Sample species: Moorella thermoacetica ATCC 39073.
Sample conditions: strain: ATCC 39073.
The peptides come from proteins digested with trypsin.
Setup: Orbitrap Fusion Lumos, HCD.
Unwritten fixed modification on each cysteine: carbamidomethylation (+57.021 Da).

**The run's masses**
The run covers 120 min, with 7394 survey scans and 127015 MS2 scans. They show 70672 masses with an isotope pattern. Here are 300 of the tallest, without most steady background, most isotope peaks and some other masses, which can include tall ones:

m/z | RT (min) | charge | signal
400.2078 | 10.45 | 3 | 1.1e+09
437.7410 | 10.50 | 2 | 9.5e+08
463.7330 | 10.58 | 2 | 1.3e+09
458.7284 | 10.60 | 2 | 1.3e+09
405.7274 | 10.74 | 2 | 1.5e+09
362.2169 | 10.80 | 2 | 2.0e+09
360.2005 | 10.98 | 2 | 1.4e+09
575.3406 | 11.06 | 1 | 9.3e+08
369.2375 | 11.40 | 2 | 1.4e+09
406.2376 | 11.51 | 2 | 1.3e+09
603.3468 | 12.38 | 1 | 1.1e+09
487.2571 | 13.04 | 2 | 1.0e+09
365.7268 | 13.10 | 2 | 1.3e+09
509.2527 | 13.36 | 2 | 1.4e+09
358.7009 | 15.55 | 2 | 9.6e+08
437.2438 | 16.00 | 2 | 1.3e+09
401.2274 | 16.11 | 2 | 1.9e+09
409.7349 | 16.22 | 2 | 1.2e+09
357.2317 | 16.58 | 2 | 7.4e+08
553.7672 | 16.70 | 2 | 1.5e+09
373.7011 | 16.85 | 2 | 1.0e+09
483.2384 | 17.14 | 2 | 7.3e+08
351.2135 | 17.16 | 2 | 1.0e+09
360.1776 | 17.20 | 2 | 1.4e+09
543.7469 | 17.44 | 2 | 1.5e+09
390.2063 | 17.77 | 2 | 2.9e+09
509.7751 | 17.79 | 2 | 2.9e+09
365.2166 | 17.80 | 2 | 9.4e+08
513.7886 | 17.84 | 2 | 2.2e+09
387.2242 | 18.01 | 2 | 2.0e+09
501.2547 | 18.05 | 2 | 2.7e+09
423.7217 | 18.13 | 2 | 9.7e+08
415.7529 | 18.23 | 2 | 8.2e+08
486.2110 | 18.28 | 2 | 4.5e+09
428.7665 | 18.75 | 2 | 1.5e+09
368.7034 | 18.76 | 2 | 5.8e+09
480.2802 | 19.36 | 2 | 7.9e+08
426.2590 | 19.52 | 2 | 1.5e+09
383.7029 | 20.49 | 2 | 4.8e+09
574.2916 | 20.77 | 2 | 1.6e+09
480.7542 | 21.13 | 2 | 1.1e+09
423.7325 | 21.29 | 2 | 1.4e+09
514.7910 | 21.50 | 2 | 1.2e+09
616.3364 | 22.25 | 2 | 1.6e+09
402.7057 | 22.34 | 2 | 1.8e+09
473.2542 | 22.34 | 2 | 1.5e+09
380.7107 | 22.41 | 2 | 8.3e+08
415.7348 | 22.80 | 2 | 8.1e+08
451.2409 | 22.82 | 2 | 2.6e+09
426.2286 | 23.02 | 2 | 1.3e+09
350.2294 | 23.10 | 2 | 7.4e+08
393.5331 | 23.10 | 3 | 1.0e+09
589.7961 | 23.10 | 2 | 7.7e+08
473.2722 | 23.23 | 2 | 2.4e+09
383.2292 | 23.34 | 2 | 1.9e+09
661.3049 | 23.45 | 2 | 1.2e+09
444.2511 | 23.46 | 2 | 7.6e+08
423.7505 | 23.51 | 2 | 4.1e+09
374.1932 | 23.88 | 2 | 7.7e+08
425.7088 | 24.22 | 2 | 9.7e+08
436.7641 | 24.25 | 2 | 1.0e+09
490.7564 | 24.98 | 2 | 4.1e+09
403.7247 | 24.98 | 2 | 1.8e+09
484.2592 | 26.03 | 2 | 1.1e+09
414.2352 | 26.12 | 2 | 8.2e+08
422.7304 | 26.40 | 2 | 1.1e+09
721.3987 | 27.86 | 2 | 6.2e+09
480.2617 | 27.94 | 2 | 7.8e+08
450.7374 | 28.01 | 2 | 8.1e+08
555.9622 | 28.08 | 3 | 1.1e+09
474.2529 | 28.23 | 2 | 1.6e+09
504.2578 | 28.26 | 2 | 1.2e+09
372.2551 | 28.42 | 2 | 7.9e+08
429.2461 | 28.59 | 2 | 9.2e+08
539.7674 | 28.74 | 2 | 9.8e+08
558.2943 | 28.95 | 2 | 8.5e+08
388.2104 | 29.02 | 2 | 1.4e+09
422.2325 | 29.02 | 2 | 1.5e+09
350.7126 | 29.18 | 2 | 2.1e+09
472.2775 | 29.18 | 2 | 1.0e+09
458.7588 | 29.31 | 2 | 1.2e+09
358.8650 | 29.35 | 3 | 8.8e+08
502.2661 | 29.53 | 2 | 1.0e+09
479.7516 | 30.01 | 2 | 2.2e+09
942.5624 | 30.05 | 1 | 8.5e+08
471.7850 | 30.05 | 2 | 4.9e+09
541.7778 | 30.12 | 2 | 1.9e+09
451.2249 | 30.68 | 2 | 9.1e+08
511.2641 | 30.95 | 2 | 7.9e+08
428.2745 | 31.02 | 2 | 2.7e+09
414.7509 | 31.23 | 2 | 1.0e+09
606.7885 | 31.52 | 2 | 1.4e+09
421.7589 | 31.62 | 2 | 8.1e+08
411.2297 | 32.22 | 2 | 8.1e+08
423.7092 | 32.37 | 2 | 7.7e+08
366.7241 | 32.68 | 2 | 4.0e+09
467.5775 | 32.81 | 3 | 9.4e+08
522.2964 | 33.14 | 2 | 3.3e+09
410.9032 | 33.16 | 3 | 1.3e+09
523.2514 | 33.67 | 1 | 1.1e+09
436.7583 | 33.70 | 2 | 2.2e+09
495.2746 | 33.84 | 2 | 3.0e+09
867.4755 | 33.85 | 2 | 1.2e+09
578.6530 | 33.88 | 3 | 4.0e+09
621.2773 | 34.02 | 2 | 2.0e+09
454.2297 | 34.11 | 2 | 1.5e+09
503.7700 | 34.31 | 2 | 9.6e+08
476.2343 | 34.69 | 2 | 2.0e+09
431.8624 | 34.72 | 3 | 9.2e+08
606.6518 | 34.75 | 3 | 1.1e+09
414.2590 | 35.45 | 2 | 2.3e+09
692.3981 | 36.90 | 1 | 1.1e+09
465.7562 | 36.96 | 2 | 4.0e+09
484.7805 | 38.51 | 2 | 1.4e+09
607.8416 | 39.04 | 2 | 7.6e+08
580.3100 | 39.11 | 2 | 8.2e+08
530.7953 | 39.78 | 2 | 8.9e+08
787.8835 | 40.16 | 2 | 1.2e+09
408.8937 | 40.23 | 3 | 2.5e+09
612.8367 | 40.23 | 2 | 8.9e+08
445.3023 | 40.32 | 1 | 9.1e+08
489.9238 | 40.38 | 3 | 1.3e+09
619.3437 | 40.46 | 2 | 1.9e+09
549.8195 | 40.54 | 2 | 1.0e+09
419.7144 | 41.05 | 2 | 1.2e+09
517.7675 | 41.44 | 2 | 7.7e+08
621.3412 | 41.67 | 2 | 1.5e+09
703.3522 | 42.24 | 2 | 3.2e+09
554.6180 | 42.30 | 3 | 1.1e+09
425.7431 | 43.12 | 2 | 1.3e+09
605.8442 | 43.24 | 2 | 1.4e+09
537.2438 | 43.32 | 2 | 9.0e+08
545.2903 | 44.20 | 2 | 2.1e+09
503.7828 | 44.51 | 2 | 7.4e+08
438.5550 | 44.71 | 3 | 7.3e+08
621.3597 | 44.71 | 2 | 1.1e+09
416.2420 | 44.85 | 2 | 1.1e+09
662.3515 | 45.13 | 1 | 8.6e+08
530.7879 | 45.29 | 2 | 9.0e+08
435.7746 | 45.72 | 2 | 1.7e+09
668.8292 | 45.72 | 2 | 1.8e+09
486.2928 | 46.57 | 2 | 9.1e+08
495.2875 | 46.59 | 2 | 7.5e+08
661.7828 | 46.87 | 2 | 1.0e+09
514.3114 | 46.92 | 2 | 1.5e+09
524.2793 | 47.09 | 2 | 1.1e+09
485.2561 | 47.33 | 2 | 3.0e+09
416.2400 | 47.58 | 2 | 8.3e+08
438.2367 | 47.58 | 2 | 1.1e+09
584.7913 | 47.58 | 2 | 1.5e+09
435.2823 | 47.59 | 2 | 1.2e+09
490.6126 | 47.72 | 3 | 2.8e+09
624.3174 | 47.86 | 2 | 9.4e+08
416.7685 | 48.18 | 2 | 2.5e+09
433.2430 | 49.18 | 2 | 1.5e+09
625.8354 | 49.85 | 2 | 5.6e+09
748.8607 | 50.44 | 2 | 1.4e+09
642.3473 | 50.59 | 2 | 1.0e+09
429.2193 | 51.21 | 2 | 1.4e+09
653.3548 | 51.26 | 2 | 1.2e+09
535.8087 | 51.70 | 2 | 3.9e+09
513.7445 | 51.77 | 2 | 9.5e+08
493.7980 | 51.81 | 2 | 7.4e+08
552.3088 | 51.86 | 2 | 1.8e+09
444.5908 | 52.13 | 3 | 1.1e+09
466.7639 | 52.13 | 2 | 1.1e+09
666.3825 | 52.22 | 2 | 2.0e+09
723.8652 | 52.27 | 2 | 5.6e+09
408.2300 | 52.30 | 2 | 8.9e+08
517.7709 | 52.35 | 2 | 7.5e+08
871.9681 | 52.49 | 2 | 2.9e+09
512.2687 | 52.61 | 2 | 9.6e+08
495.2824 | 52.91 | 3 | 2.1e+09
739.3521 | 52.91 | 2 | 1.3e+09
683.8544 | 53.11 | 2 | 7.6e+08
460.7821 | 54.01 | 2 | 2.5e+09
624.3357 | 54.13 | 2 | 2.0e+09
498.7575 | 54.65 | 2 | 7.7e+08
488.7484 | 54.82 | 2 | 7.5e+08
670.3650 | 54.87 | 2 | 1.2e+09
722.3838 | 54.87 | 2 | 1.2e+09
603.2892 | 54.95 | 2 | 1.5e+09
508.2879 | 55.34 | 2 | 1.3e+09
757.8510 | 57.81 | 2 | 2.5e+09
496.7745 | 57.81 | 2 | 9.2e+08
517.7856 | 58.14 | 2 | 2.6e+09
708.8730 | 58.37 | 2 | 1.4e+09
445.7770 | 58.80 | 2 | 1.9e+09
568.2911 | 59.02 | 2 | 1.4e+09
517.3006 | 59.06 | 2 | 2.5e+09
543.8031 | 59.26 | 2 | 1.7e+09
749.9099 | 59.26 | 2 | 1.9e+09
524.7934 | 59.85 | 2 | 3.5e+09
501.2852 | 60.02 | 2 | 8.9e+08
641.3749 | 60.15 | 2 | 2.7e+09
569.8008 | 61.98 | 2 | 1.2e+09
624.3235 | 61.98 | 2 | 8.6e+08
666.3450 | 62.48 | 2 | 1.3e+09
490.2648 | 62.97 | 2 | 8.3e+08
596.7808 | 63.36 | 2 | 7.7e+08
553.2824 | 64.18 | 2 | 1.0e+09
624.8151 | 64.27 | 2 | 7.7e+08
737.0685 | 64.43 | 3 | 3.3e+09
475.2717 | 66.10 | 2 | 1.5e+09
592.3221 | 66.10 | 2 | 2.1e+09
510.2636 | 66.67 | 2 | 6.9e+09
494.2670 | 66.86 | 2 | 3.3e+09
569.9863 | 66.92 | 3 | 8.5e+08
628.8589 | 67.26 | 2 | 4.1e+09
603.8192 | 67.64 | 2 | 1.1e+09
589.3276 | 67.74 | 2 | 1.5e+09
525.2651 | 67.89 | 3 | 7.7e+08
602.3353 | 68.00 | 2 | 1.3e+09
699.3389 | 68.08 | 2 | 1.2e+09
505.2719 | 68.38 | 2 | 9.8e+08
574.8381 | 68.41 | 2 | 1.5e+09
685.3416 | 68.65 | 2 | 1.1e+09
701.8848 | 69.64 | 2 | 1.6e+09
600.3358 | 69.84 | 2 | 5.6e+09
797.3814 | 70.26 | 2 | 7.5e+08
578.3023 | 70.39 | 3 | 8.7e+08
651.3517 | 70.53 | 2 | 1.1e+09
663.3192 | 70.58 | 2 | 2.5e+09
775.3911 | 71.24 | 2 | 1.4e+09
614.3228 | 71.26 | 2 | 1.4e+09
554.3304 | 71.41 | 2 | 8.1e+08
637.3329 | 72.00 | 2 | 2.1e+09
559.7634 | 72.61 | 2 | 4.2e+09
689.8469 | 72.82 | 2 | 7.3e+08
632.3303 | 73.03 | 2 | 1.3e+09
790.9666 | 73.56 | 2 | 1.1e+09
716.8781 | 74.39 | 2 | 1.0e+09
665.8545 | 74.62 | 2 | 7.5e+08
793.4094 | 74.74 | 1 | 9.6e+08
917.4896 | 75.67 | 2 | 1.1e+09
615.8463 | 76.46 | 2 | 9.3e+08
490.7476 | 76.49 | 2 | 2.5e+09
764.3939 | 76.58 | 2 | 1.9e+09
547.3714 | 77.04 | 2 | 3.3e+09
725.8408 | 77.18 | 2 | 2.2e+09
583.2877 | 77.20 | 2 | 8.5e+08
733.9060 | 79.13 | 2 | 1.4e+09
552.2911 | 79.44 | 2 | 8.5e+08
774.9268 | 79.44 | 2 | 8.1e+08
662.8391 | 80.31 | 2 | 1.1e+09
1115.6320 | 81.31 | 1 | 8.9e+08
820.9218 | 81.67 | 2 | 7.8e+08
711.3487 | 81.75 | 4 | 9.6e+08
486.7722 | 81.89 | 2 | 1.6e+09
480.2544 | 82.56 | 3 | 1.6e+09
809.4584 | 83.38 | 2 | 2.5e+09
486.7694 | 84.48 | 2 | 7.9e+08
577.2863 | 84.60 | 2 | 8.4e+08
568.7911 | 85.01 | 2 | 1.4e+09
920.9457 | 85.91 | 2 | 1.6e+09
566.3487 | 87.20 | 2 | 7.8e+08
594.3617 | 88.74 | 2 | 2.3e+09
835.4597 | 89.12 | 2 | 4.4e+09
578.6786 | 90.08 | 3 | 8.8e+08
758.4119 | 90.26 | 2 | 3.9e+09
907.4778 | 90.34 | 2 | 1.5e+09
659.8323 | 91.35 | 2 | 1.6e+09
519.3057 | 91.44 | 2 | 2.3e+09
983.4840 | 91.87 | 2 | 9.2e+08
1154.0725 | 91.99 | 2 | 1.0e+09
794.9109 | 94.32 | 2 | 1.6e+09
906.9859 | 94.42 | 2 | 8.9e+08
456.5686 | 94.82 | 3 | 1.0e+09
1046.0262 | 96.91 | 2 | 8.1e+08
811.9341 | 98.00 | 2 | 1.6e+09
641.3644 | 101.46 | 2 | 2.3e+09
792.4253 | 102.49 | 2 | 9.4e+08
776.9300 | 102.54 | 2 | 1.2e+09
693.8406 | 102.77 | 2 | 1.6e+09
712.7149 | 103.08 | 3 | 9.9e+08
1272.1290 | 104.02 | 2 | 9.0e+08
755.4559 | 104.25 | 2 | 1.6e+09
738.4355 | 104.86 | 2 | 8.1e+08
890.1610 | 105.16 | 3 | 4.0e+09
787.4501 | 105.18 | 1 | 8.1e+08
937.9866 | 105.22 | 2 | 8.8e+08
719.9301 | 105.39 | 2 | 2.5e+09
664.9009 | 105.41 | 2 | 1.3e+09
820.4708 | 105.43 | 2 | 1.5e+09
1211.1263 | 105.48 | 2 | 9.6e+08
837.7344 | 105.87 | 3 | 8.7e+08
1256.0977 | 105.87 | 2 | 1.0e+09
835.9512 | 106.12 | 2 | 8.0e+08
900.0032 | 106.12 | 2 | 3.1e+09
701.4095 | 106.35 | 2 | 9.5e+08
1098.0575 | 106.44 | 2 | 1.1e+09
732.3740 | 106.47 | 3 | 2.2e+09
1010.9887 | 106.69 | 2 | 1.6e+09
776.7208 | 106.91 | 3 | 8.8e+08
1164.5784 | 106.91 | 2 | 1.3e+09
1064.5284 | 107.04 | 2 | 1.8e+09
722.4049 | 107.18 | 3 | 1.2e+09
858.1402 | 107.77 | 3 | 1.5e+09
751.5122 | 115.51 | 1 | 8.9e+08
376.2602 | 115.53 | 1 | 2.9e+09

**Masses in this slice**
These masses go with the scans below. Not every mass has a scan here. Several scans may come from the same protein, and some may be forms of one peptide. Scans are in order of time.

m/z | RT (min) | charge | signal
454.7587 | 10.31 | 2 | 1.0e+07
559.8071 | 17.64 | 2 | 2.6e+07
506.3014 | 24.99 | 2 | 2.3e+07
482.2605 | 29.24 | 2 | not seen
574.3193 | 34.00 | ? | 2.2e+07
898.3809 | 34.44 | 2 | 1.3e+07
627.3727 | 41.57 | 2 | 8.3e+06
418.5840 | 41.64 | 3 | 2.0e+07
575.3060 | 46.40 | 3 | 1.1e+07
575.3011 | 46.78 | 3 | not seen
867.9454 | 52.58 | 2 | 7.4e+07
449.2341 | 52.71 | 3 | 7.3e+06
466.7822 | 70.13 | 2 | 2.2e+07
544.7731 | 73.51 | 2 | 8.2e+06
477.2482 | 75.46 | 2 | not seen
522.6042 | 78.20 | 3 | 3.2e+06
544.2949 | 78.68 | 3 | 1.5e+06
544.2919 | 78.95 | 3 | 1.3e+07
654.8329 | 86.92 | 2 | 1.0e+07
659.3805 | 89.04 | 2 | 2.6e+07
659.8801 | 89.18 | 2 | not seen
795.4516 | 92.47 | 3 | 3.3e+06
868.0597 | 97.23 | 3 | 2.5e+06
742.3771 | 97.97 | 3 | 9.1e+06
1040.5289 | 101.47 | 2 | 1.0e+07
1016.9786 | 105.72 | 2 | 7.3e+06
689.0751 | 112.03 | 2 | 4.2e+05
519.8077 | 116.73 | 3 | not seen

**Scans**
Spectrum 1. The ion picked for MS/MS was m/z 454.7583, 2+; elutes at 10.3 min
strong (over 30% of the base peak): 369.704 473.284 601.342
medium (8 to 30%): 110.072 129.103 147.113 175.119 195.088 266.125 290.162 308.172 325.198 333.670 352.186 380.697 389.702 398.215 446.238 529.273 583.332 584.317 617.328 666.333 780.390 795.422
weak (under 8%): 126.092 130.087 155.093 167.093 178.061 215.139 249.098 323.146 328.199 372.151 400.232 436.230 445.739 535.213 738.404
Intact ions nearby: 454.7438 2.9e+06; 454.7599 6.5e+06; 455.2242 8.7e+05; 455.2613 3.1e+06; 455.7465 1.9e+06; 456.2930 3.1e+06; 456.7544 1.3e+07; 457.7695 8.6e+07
Suggested sequence: HQAVLANR
Match confidence: outside chance
Ions assigned: 110.072 (H immonium), 175.119 (y1), 249.098 (b2-NH3), 266.125 (b2), 436.230 (b4), 446.238 (parent-NH3²⁺), 473.284 (y4)

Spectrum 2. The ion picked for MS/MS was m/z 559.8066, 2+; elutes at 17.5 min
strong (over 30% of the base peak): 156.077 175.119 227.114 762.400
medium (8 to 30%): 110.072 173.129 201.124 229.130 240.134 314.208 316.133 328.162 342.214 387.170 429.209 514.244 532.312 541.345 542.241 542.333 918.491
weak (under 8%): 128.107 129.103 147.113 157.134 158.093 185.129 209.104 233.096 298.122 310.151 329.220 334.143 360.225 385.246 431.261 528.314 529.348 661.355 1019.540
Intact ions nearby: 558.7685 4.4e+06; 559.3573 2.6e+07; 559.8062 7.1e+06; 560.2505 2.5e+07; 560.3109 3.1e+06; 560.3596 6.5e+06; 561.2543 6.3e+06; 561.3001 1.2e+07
Suggested sequence: VTGVTETAGGVK
Match confidence: secure
Ions assigned: 129.103 (y1-H2O), 147.113 (y1), 173.129 (a2), 201.124 (b2), 240.134 (b3-H2O), 342.214 (y4-H2O), 360.225 (y4), 431.261 (y5), 532.312 (y6), 661.355 (y7), 762.400 (y8), 918.491 (y10), 1019.540 (y11)

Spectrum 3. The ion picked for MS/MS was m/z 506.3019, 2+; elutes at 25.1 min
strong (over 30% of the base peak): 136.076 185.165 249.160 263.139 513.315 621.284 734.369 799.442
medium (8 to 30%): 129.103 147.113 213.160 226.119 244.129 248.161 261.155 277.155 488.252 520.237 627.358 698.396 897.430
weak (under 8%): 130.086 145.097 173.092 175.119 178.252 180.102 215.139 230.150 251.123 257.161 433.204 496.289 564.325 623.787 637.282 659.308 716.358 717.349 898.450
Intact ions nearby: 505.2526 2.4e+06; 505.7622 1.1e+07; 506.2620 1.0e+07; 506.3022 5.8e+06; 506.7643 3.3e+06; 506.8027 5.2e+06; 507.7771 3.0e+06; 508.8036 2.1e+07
Suggested sequence: LVTANPGIAR
Match confidence: secure
Ions assigned: 175.119 (y1), 185.165 (a2), 213.160 (b2), 257.161 (y5²⁺), 496.289 (y5-NH3), 513.315 (y5), 627.358 (y6), 698.396 (y7), 799.442 (y8)
Probable second peptide in the scan: LYLTSGDNK [z=2] - 147.113 (y1), 261.155 (y2), 277.155 (b2), 433.204 (y4), 520.237 (y5), 621.284 (y6), 734.369 (y7), 897.430 (y8)

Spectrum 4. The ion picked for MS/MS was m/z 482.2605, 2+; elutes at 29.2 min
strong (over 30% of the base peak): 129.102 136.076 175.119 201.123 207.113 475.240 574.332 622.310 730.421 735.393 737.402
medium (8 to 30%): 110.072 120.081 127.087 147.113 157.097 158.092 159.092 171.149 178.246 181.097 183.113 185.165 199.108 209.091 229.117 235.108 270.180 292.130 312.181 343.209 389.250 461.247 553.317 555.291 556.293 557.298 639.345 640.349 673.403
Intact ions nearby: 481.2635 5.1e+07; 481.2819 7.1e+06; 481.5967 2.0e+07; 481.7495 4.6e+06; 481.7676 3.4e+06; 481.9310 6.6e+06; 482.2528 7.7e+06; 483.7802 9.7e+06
Suggested sequence: EVIFYHR
Match confidence: favoured
Ions assigned: 110.072 (H immonium), 120.081 (F immonium), 136.076 (Y immonium), 158.092 (y1-NH3), 175.119 (y1), 201.123 (a2), 229.117 (b2), 312.181 (y2), 475.240 (y3), 622.310 (y4), 735.393 (y5)
Probable second peptide in the scan: AYGVLTNAR [z=2] - 235.108 (b2), 292.130 (b3), 461.247 (y4), 574.332 (y5), 673.403 (y6), 730.421 (y7)

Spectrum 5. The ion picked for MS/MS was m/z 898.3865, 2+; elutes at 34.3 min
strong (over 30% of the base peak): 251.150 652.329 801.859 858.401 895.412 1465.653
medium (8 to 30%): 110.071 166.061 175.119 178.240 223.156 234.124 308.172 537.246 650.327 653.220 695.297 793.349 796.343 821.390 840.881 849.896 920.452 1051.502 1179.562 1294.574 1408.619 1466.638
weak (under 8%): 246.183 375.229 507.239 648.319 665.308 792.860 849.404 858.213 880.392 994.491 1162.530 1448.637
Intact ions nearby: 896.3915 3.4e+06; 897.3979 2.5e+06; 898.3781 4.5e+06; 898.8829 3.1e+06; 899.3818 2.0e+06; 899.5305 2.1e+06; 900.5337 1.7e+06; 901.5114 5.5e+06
Suggested sequence: unassigned

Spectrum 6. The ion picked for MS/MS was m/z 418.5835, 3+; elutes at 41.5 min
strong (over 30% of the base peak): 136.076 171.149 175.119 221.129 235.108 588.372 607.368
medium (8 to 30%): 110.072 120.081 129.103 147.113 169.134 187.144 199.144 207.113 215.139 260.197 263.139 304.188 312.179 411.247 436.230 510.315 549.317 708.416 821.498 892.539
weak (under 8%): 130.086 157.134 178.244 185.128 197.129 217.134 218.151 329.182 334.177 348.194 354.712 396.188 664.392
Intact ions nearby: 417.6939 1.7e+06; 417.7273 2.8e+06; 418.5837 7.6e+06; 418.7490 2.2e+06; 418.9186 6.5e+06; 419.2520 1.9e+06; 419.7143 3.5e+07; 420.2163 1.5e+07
Suggested sequence: VVYALTPVVHR
Match confidence: secure
Ions assigned: 110.072 (H immonium), 136.076 (Y immonium), 157.134 (internal AL-CO), 169.134 (internal PV-CO), 171.149 (a2), 175.119 (y1), 185.128 (internal AL), 187.144 (internal LT-CO), 197.129 (internal PV), 199.144 (b2), 207.113 (internal YA-CO), 215.139 (internal LT), 235.108 (internal YA), 263.139 (internal VY), 304.188 (y5²⁺), 312.179 (y2), 334.177 (internal VYA), 348.194 (internal YAL), 354.712 (y6²⁺), 411.247 (y3), 510.315 (y4), 607.368 (y5), 708.416 (y6), 821.498 (y7), 892.539 (y8)

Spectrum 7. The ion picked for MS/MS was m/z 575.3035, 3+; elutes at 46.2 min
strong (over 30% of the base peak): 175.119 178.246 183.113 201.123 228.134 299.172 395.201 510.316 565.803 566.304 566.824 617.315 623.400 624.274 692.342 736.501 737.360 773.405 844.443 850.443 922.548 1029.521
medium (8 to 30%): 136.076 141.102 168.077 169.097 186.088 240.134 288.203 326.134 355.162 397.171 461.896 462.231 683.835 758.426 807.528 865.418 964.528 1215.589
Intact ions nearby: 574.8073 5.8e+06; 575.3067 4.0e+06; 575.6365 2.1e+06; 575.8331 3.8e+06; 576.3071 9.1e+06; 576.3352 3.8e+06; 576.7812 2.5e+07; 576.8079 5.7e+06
Suggested sequence: GAVIPAADGQAGVFHTGR
Match confidence: probable
Ions assigned: 175.119 (y1), 228.134 (b3), 240.134 (internal PAA), 355.162 (internal PAAD), 617.315 (y5), 683.835 (y14-NH3²⁺), 692.342 (y14²⁺), 773.405 (y7), 844.443 (y8), 1029.521 (y10), 1215.589 (y12)
Probable second peptide in the scan: QGIILNDGYR [z=2] - 186.088 (b2), 299.172 (b3), 624.274 (y5), 737.360 (y6), 850.443 (y7)

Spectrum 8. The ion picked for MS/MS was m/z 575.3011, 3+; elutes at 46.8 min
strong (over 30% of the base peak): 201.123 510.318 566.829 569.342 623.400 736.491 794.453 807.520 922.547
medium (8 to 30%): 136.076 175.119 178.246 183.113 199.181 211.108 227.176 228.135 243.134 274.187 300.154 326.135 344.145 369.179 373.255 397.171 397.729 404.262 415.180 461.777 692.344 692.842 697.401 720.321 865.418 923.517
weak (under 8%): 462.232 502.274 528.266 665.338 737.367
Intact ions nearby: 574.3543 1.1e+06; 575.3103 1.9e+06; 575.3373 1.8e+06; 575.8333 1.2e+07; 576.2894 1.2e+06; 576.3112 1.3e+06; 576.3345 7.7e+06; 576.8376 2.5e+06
The same precursor as scan 7. The peaks in common include scan 7's b3, y1 and y14²⁺.
Suggested sequence: GAVIPAADGQAGVFHTGR
Match confidence: uncertain
Ions assigned: 175.119 (y1), 228.135 (b3), 300.154 (y5-H2O²⁺), 692.344 (y14²⁺), 692.842 (y14²⁺ iso1)
Probable second peptide in the scan: EVDALIHVVR [z=2] - 274.187 (y2), 344.145 (b3), 373.255 (y3), 415.180 (b4), 510.318 (y4), 528.266 (b5), 623.400 (y5), 807.520 (y7), 922.547 (y8)

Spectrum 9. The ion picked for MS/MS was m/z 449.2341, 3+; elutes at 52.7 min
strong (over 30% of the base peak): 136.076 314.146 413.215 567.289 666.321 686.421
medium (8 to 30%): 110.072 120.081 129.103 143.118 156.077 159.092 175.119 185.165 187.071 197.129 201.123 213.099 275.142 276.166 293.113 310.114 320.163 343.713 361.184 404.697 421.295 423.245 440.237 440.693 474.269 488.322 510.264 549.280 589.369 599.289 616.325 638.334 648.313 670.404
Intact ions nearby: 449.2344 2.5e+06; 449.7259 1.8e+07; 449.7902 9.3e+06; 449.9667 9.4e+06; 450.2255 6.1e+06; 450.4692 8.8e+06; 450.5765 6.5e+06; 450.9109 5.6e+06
Suggested sequence: GDHLSVGIGSFTR
Match confidence: secure
Ions assigned: 110.072 (H immonium), 120.081 (F immonium), 175.119 (y1), 275.142 (y5-H2O²⁺), 276.166 (y2), 310.114 (b3), 510.264 (y4), 549.280 (y5-H2O), 567.289 (y5), 648.313 (b7-H2O), 666.321 (b7)

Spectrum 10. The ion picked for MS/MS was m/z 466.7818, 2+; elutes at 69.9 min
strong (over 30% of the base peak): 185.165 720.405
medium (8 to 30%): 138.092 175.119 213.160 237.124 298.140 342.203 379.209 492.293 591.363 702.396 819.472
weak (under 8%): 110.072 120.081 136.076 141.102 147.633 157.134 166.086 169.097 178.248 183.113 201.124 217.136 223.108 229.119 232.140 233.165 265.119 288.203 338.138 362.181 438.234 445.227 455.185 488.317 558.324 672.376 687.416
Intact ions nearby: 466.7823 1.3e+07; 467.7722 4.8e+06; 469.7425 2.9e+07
Suggested sequence: LVEVLFGR
Match confidence: secure
Ions assigned: 120.081 (F immonium), 175.119 (y1), 185.165 (a2), 201.124 (internal VE-CO), 213.160 (b2), 229.119 (internal VE), 232.140 (y2), 342.203 (b3), 362.181 (y3-NH3), 379.209 (y3), 492.293 (y4), 591.363 (y5), 702.396 (y6-H2O), 720.405 (y6), 819.472 (y7)

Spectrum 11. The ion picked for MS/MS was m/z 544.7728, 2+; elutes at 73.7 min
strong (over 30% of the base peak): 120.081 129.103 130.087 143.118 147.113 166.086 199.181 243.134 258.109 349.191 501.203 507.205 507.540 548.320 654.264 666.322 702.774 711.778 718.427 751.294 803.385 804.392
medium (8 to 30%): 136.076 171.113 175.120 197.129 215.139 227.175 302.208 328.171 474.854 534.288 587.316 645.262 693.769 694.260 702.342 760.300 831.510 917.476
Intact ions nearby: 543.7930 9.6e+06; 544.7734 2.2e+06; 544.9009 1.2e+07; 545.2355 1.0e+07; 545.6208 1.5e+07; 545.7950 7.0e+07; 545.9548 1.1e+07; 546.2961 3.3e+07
Suggested sequence: GDHLSVGIGSF
Match confidence: uncertain
Ions assigned: 120.081 (F immonium), 166.086 (y1), 666.322 (b7)

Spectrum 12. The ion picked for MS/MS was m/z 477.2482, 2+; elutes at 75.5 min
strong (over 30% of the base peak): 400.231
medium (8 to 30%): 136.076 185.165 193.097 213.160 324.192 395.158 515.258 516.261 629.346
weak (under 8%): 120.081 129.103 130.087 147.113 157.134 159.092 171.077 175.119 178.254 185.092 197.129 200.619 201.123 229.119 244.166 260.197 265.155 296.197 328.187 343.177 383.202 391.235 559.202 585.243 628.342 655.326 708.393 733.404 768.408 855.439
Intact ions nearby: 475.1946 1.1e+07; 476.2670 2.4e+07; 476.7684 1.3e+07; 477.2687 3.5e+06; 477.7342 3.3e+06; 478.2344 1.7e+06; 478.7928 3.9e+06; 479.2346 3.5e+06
Suggested sequence: GYGWVFPK
Match confidence: favoured
Ions assigned: 120.081 (F immonium), 129.103 (y1-H2O), 130.087 (y1-NH3), 136.076 (Y immonium), 147.113 (y1), 159.092 (W immonium), 193.097 (a2), 244.166 (y2), 391.235 (y3), 733.404 (y6)

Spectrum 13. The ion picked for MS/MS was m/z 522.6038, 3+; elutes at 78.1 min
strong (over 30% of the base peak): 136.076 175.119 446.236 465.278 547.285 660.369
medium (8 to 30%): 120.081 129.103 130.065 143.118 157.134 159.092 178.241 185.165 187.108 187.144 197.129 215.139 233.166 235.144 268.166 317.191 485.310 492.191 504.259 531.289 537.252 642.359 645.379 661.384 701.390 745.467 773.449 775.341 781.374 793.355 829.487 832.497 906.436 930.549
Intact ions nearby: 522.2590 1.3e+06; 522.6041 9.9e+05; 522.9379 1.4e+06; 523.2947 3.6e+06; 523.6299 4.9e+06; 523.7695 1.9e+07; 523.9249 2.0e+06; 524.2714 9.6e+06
Suggested sequence: EKFDSWLLTEAAR
Match confidence: secure
Ions assigned: 120.081 (F immonium), 159.092 (W immonium), 175.119 (y1), 187.144 (internal LT-CO), 197.129 (internal LT-H2O), 215.139 (internal LT), 317.191 (y3), 446.236 (y4), 547.285 (y5), 642.359 (y6-H2O), 660.369 (y6), 773.449 (y7), 775.341 (b6-H2O), 793.355 (b6), 906.436 (b7)

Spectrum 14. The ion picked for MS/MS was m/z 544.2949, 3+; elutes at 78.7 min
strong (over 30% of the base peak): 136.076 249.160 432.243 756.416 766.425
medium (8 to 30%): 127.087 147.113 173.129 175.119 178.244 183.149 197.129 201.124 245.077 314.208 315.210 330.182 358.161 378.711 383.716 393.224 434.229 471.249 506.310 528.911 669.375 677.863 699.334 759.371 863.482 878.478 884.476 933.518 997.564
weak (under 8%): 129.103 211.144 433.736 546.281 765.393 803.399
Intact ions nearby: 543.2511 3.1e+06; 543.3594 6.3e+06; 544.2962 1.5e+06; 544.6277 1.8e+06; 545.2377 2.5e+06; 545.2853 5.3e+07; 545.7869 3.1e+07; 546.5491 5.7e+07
Suggested sequence: LYDELLQPLHYAR
Match confidence: probable
Ions assigned: 136.076 (Y immonium), 175.119 (y1), 249.160 (a2), 330.182 (y5²⁺), 358.161 (internal DEL), 378.711 (y6²⁺), 434.229 (y7-NH3²⁺), 471.249 (internal DELL), 546.281 (y4), 677.863 (y11²⁺), 756.416 (y6), 884.476 (y7), 997.564 (y8)

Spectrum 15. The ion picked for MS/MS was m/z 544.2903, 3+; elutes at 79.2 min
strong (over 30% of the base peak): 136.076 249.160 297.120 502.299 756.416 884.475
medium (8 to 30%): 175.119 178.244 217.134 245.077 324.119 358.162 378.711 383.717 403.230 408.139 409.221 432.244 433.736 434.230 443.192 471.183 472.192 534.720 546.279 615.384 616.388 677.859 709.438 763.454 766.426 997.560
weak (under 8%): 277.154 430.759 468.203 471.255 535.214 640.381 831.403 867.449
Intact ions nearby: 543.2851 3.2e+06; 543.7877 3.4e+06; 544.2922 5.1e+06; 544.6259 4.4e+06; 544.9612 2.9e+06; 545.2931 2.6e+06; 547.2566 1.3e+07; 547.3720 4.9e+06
Same precursor as scan 14 and at about the same time. Shared peaks include that scan's y1, y4, y6, y6²⁺, y7, y8 and y11²⁺.
Suggested sequence: LYDELLQPLHYAR
Match confidence: secure
Ions assigned: 136.076 (Y immonium), 175.119 (y1), 245.077 (internal DE), 249.160 (a2), 277.154 (b2), 358.162 (internal DEL), 378.711 (y6²⁺), 408.139 (internal YDE), 409.221 (y3), 434.230 (y7-NH3²⁺), 546.279 (y4), 677.859 (y11²⁺), 756.416 (y6), 867.449 (y7-NH3), 884.475 (y7), 997.560 (y8)

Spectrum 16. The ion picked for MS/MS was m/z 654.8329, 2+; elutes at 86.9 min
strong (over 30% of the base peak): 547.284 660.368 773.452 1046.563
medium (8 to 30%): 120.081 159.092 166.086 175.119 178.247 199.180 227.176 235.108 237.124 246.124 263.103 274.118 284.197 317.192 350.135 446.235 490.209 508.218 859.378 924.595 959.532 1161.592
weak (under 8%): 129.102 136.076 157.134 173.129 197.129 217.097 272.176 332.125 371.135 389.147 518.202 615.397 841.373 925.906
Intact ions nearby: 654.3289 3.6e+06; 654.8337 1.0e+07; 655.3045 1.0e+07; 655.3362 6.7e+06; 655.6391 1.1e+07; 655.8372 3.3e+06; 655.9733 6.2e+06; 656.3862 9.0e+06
Against scan 13, the neutral mass is about 257.14 Da lighter. Recurring here: scan 13's y1, y3, y4, y5, y6 and y7.
Suggested sequence: FDSWLLTEAAR
Match confidence: secure
Ions assigned: 120.081 (F immonium), 159.092 (W immonium), 175.119 (y1), 199.180 (internal LL-CO), 227.176 (internal LL), 235.108 (a2), 246.124 (internal SW-CO), 263.103 (b2), 274.118 (internal SW), 317.192 (y3), 332.125 (b3-H2O), 350.135 (b3), 371.135 (internal DSW-H2O), 389.147 (internal DSW), 446.235 (y4), 518.202 (b4-H2O), 547.284 (y5), 660.368 (y6), 773.452 (y7), 959.532 (y8), 1046.563 (y9), 1161.592 (y10)

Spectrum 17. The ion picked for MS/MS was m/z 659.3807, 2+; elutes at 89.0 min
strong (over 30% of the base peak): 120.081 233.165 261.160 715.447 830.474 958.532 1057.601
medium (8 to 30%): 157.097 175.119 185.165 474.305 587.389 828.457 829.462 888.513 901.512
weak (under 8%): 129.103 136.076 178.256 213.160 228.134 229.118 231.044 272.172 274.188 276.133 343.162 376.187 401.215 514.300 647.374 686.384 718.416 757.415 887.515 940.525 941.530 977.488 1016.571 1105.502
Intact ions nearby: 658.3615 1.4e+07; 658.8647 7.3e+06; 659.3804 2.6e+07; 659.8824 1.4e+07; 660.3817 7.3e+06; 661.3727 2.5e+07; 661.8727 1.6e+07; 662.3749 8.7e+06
Suggested sequence: FLVGADGALSLVR
Match confidence: secure
Ions assigned: 120.081 (F immonium), 129.103 (internal VG-CO), 157.097 (internal VG), 175.119 (y1), 185.165 (internal LV-CO), 213.160 (internal LV), 228.134 (internal VGA), 233.165 (a2), 261.160 (b2), 274.188 (y2), 343.162 (internal VGAD), 474.305 (y4), 587.389 (y5), 715.447 (y7), 830.474 (y8), 901.512 (y9), 940.525 (y10-H2O), 941.530 (y10-H2O iso1), 958.532 (y10), 1057.601 (y11)

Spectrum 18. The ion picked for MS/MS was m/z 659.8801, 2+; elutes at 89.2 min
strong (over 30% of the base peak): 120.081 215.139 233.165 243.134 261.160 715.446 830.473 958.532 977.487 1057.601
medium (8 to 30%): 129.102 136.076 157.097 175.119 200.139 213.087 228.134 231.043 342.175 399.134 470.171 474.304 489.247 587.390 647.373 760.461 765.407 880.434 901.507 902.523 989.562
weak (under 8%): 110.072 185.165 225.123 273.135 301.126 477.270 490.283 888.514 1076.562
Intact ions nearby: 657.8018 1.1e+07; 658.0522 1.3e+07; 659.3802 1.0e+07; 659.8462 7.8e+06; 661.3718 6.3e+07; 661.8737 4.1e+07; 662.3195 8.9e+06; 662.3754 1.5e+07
Suggested sequence: FLVGADGALSLVR selected as M+1
Match confidence: secure
Ions assigned: 120.081 (F immonium), 129.102 (internal VG-CO), 157.097 (internal VG), 175.119 (y1), 228.134 (internal VGA), 233.165 (a2), 261.160 (b2), 474.304 (y4), 587.390 (y5), 715.446 (y7), 830.473 (y8), 901.507 (y9), 958.532 (y10), 1057.601 (y11)

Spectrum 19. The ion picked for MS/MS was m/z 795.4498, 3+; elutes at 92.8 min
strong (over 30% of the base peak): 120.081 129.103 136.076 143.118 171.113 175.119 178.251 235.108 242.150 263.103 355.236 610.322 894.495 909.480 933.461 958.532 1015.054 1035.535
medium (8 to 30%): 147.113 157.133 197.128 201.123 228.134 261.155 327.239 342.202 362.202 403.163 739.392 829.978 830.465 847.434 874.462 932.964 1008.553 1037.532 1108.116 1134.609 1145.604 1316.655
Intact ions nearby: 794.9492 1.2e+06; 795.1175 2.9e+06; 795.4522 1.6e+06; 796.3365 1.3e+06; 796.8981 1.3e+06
Suggested sequence: no reliable match

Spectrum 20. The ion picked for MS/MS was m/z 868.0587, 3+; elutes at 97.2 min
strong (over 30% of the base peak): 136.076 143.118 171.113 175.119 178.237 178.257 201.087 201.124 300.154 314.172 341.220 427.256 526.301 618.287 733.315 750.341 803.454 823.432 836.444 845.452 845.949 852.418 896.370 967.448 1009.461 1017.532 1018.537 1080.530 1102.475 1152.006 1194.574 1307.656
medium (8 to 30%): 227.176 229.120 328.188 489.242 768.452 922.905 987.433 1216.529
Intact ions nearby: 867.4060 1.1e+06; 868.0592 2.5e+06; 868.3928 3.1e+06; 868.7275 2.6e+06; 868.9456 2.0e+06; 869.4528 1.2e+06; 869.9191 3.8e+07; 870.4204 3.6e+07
Suggested sequence: unknown

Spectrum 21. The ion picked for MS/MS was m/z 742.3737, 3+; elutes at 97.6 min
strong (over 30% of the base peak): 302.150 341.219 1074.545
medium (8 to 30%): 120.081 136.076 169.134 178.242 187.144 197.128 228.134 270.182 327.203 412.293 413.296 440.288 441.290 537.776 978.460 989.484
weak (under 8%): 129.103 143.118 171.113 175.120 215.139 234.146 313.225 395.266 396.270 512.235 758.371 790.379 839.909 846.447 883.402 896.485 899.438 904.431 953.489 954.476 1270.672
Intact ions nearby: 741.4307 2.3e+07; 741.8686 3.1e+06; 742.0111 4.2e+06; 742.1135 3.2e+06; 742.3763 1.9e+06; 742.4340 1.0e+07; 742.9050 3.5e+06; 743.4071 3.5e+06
Suggested sequence: GQVHLSYGGIPYGYGWVFPK
Match confidence: uncertain
Close rivals: LLSGGWGSEAMRLFNVACTR (outside chance)
Different peptides fit this precursor.
Ions assigned for the leading candidate: 120.081 (F immonium), 129.103 (y1-H2O), 136.076 (Y immonium), 899.438 (b9), 953.489 (y8)
Probable second peptide in the scan: IIGDHTDMYAQGYFVYDSK [z=3] - 234.146 (y2), 512.235 (y4), 758.371 (y6), 883.402 (b8), 978.460 (y8)

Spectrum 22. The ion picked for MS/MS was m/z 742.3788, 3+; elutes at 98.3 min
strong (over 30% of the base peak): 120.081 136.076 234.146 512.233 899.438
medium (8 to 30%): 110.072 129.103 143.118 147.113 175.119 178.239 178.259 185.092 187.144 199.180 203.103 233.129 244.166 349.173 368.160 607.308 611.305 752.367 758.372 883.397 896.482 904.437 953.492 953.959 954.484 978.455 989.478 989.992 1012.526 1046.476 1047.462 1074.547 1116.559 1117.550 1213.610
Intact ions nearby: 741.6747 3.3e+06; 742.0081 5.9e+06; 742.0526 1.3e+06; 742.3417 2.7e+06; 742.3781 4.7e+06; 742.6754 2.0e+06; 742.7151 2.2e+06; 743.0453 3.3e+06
Suggested sequence: GQVHLSYGGIPYGYGWVFPK
Match confidence: probable
Ions assigned: 110.072 (H immonium), 120.081 (F immonium), 129.103 (y1-H2O), 136.076 (Y immonium), 147.113 (y1), 244.166 (y2), 607.308 (y10²⁺), 896.482 (y7), 899.438 (b9), 953.492 (y8), 1012.526 (b10), 1116.559 (y9), 1213.610 (y10)
Probable second peptide in the scan: IIGDHTDMYAQGYFVYDSK [z=3] - 234.146 (y2), 349.173 (y3), 611.305 (y5), 758.372 (y6), 883.397 (b8), 978.455 (y8)

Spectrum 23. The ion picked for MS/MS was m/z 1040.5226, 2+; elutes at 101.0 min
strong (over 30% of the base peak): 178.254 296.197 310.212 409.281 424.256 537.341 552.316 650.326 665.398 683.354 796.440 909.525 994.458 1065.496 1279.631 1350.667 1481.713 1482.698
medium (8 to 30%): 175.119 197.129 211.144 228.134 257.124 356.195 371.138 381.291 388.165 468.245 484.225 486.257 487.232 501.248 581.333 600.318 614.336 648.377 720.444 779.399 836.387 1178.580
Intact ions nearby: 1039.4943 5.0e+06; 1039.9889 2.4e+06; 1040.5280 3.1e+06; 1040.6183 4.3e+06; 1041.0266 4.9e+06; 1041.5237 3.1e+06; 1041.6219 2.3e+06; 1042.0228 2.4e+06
Suggested sequence: LAAETIMATLAGTGEPGAYSR
Match confidence: secure
Ions assigned: 175.119 (y1), 468.245 (b5-H2O), 486.257 (b5), 581.333 (b6-H2O), 650.326 (y6), 836.387 (y8), 994.458 (y10), 1065.496 (y11), 1178.580 (y12), 1279.631 (y13), 1350.667 (y14), 1481.713 (y15)

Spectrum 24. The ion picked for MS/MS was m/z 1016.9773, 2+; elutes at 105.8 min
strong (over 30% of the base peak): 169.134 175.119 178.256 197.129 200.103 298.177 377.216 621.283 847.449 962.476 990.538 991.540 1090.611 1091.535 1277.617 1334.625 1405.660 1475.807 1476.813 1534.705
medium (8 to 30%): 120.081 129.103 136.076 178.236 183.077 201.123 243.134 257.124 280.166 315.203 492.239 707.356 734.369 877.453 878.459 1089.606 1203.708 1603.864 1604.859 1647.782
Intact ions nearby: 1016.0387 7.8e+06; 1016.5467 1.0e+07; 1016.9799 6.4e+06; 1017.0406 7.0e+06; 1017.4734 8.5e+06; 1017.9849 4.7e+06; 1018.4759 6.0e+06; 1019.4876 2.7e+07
Suggested sequence: AQGELEAGWEDLIEDTTR
Match confidence: secure
Ions assigned: 175.119 (y1), 183.077 (b2-NH3), 200.103 (b2), 243.134 (internal EL), 257.124 (b3), 377.216 (y3), 492.239 (y4), 621.283 (y5), 734.369 (y6), 847.449 (y7), 962.476 (y8), 1091.535 (y9), 1277.617 (y10), 1334.625 (y11), 1405.660 (y12), 1534.705 (y13), 1647.782 (y14)

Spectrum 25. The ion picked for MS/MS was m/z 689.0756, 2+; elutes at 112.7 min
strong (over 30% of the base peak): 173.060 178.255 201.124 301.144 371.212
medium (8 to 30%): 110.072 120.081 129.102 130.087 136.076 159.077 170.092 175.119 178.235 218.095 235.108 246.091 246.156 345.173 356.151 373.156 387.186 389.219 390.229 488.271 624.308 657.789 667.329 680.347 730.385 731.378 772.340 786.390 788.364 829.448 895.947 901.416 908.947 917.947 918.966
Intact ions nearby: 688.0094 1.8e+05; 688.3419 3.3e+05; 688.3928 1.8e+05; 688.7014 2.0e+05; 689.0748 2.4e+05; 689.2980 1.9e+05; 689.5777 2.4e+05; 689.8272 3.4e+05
Suggested sequence: no reliable match

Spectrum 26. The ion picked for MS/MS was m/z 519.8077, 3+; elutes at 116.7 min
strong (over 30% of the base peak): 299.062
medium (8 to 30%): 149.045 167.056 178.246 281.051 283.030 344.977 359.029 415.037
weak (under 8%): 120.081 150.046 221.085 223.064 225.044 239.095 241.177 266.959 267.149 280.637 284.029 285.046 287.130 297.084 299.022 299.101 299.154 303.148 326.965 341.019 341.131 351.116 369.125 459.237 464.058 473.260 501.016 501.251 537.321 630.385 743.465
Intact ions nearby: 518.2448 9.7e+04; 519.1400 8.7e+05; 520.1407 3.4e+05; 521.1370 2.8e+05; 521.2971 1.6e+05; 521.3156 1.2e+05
Suggested sequence: none found

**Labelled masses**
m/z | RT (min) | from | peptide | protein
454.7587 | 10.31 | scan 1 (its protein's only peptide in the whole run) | HQAVLANR (only a guess) | Purine nucleoside phosphorylase (A0A1J5NLK8), if the peptide is right (rests on one peptide)
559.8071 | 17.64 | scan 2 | VTGVTETAGGVK | Geranylgeranyl reductase (Q2RKB3)
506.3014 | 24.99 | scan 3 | LVTANPGIAR | Geranylgeranyl reductase (Q2RKB3)
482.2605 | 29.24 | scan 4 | EVIFYHR (uncertain) | Geranylgeranyl reductase (Q2RKB3), if the peptide is right
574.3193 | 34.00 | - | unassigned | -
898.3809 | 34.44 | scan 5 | unassigned | -
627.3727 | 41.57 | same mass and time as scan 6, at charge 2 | VVYALTPVVHR | Geranylgeranyl reductase (Q2RKB3)
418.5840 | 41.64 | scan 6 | VVYALTPVVHR | Geranylgeranyl reductase (Q2RKB3)
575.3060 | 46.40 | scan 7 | GAVIPAADGQAGVFHTGR | Geranylgeranyl reductase (Q2RKB3)
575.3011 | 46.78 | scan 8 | GAVIPAADGQAGVFHTGR (uncertain) | Geranylgeranyl reductase (Q2RKB3), if the peptide is right
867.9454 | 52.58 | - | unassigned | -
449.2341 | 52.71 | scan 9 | GDHLSVGIGSFTR | Geranylgeranyl reductase (Q2RKB3)
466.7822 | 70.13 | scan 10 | LVEVLFGR | Geranylgeranyl reductase (Q2RKB3)
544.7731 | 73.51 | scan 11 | GDHLSVGIGSF (uncertain) | Geranylgeranyl reductase (Q2RKB3), if the peptide is right
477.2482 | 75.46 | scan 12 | GYGWVFPK (uncertain) | Geranylgeranyl reductase (Q2RKB3), if the peptide is right
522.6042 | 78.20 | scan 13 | EKFDSWLLTEAAR | Geranylgeranyl reductase (Q2RKB3)
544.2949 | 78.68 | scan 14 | LYDELLQPLHYAR | Geranylgeranyl reductase (Q2RKB3)
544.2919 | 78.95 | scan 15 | LYDELLQPLHYAR | Geranylgeranyl reductase (Q2RKB3)
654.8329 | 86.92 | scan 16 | FDSWLLTEAAR | Geranylgeranyl reductase (Q2RKB3)
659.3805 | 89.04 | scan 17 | FLVGADGALSLVR | Geranylgeranyl reductase (Q2RKB3)
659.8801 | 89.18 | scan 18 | FLVGADGALSLVR selected as M+1 | Geranylgeranyl reductase (Q2RKB3)
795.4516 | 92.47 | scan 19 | unassigned | -
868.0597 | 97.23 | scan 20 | unassigned | -
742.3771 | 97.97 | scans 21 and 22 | GQVHLSYGGIPYGYGWVFPK | Geranylgeranyl reductase (Q2RKB3)
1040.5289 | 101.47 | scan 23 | LAAETIMATLAGTGEPGAYSR | Geranylgeranyl reductase (Q2RKB3)
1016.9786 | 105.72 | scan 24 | AQGELEAGWEDLIEDTTR | Geranylgeranyl reductase (Q2RKB3)
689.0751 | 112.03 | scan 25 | unassigned | -
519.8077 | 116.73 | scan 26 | unassigned | -

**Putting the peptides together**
- Scans 2, 3, 6, 7, 9, 10, 13, 14, 15, 16, 17, 18, 22, 23 and 24: 13 peptides of Geranylgeranyl reductase (Moth_0808, Q2RKB3). These scans cover residues 50-67, 94-106, 117-128, 141-153, 184-216, 244-261, 289-309, 311-323, 328-348 and 350-357 of its 378 residues. Scans 4, 8, 11, 12 and 21 may belong here too.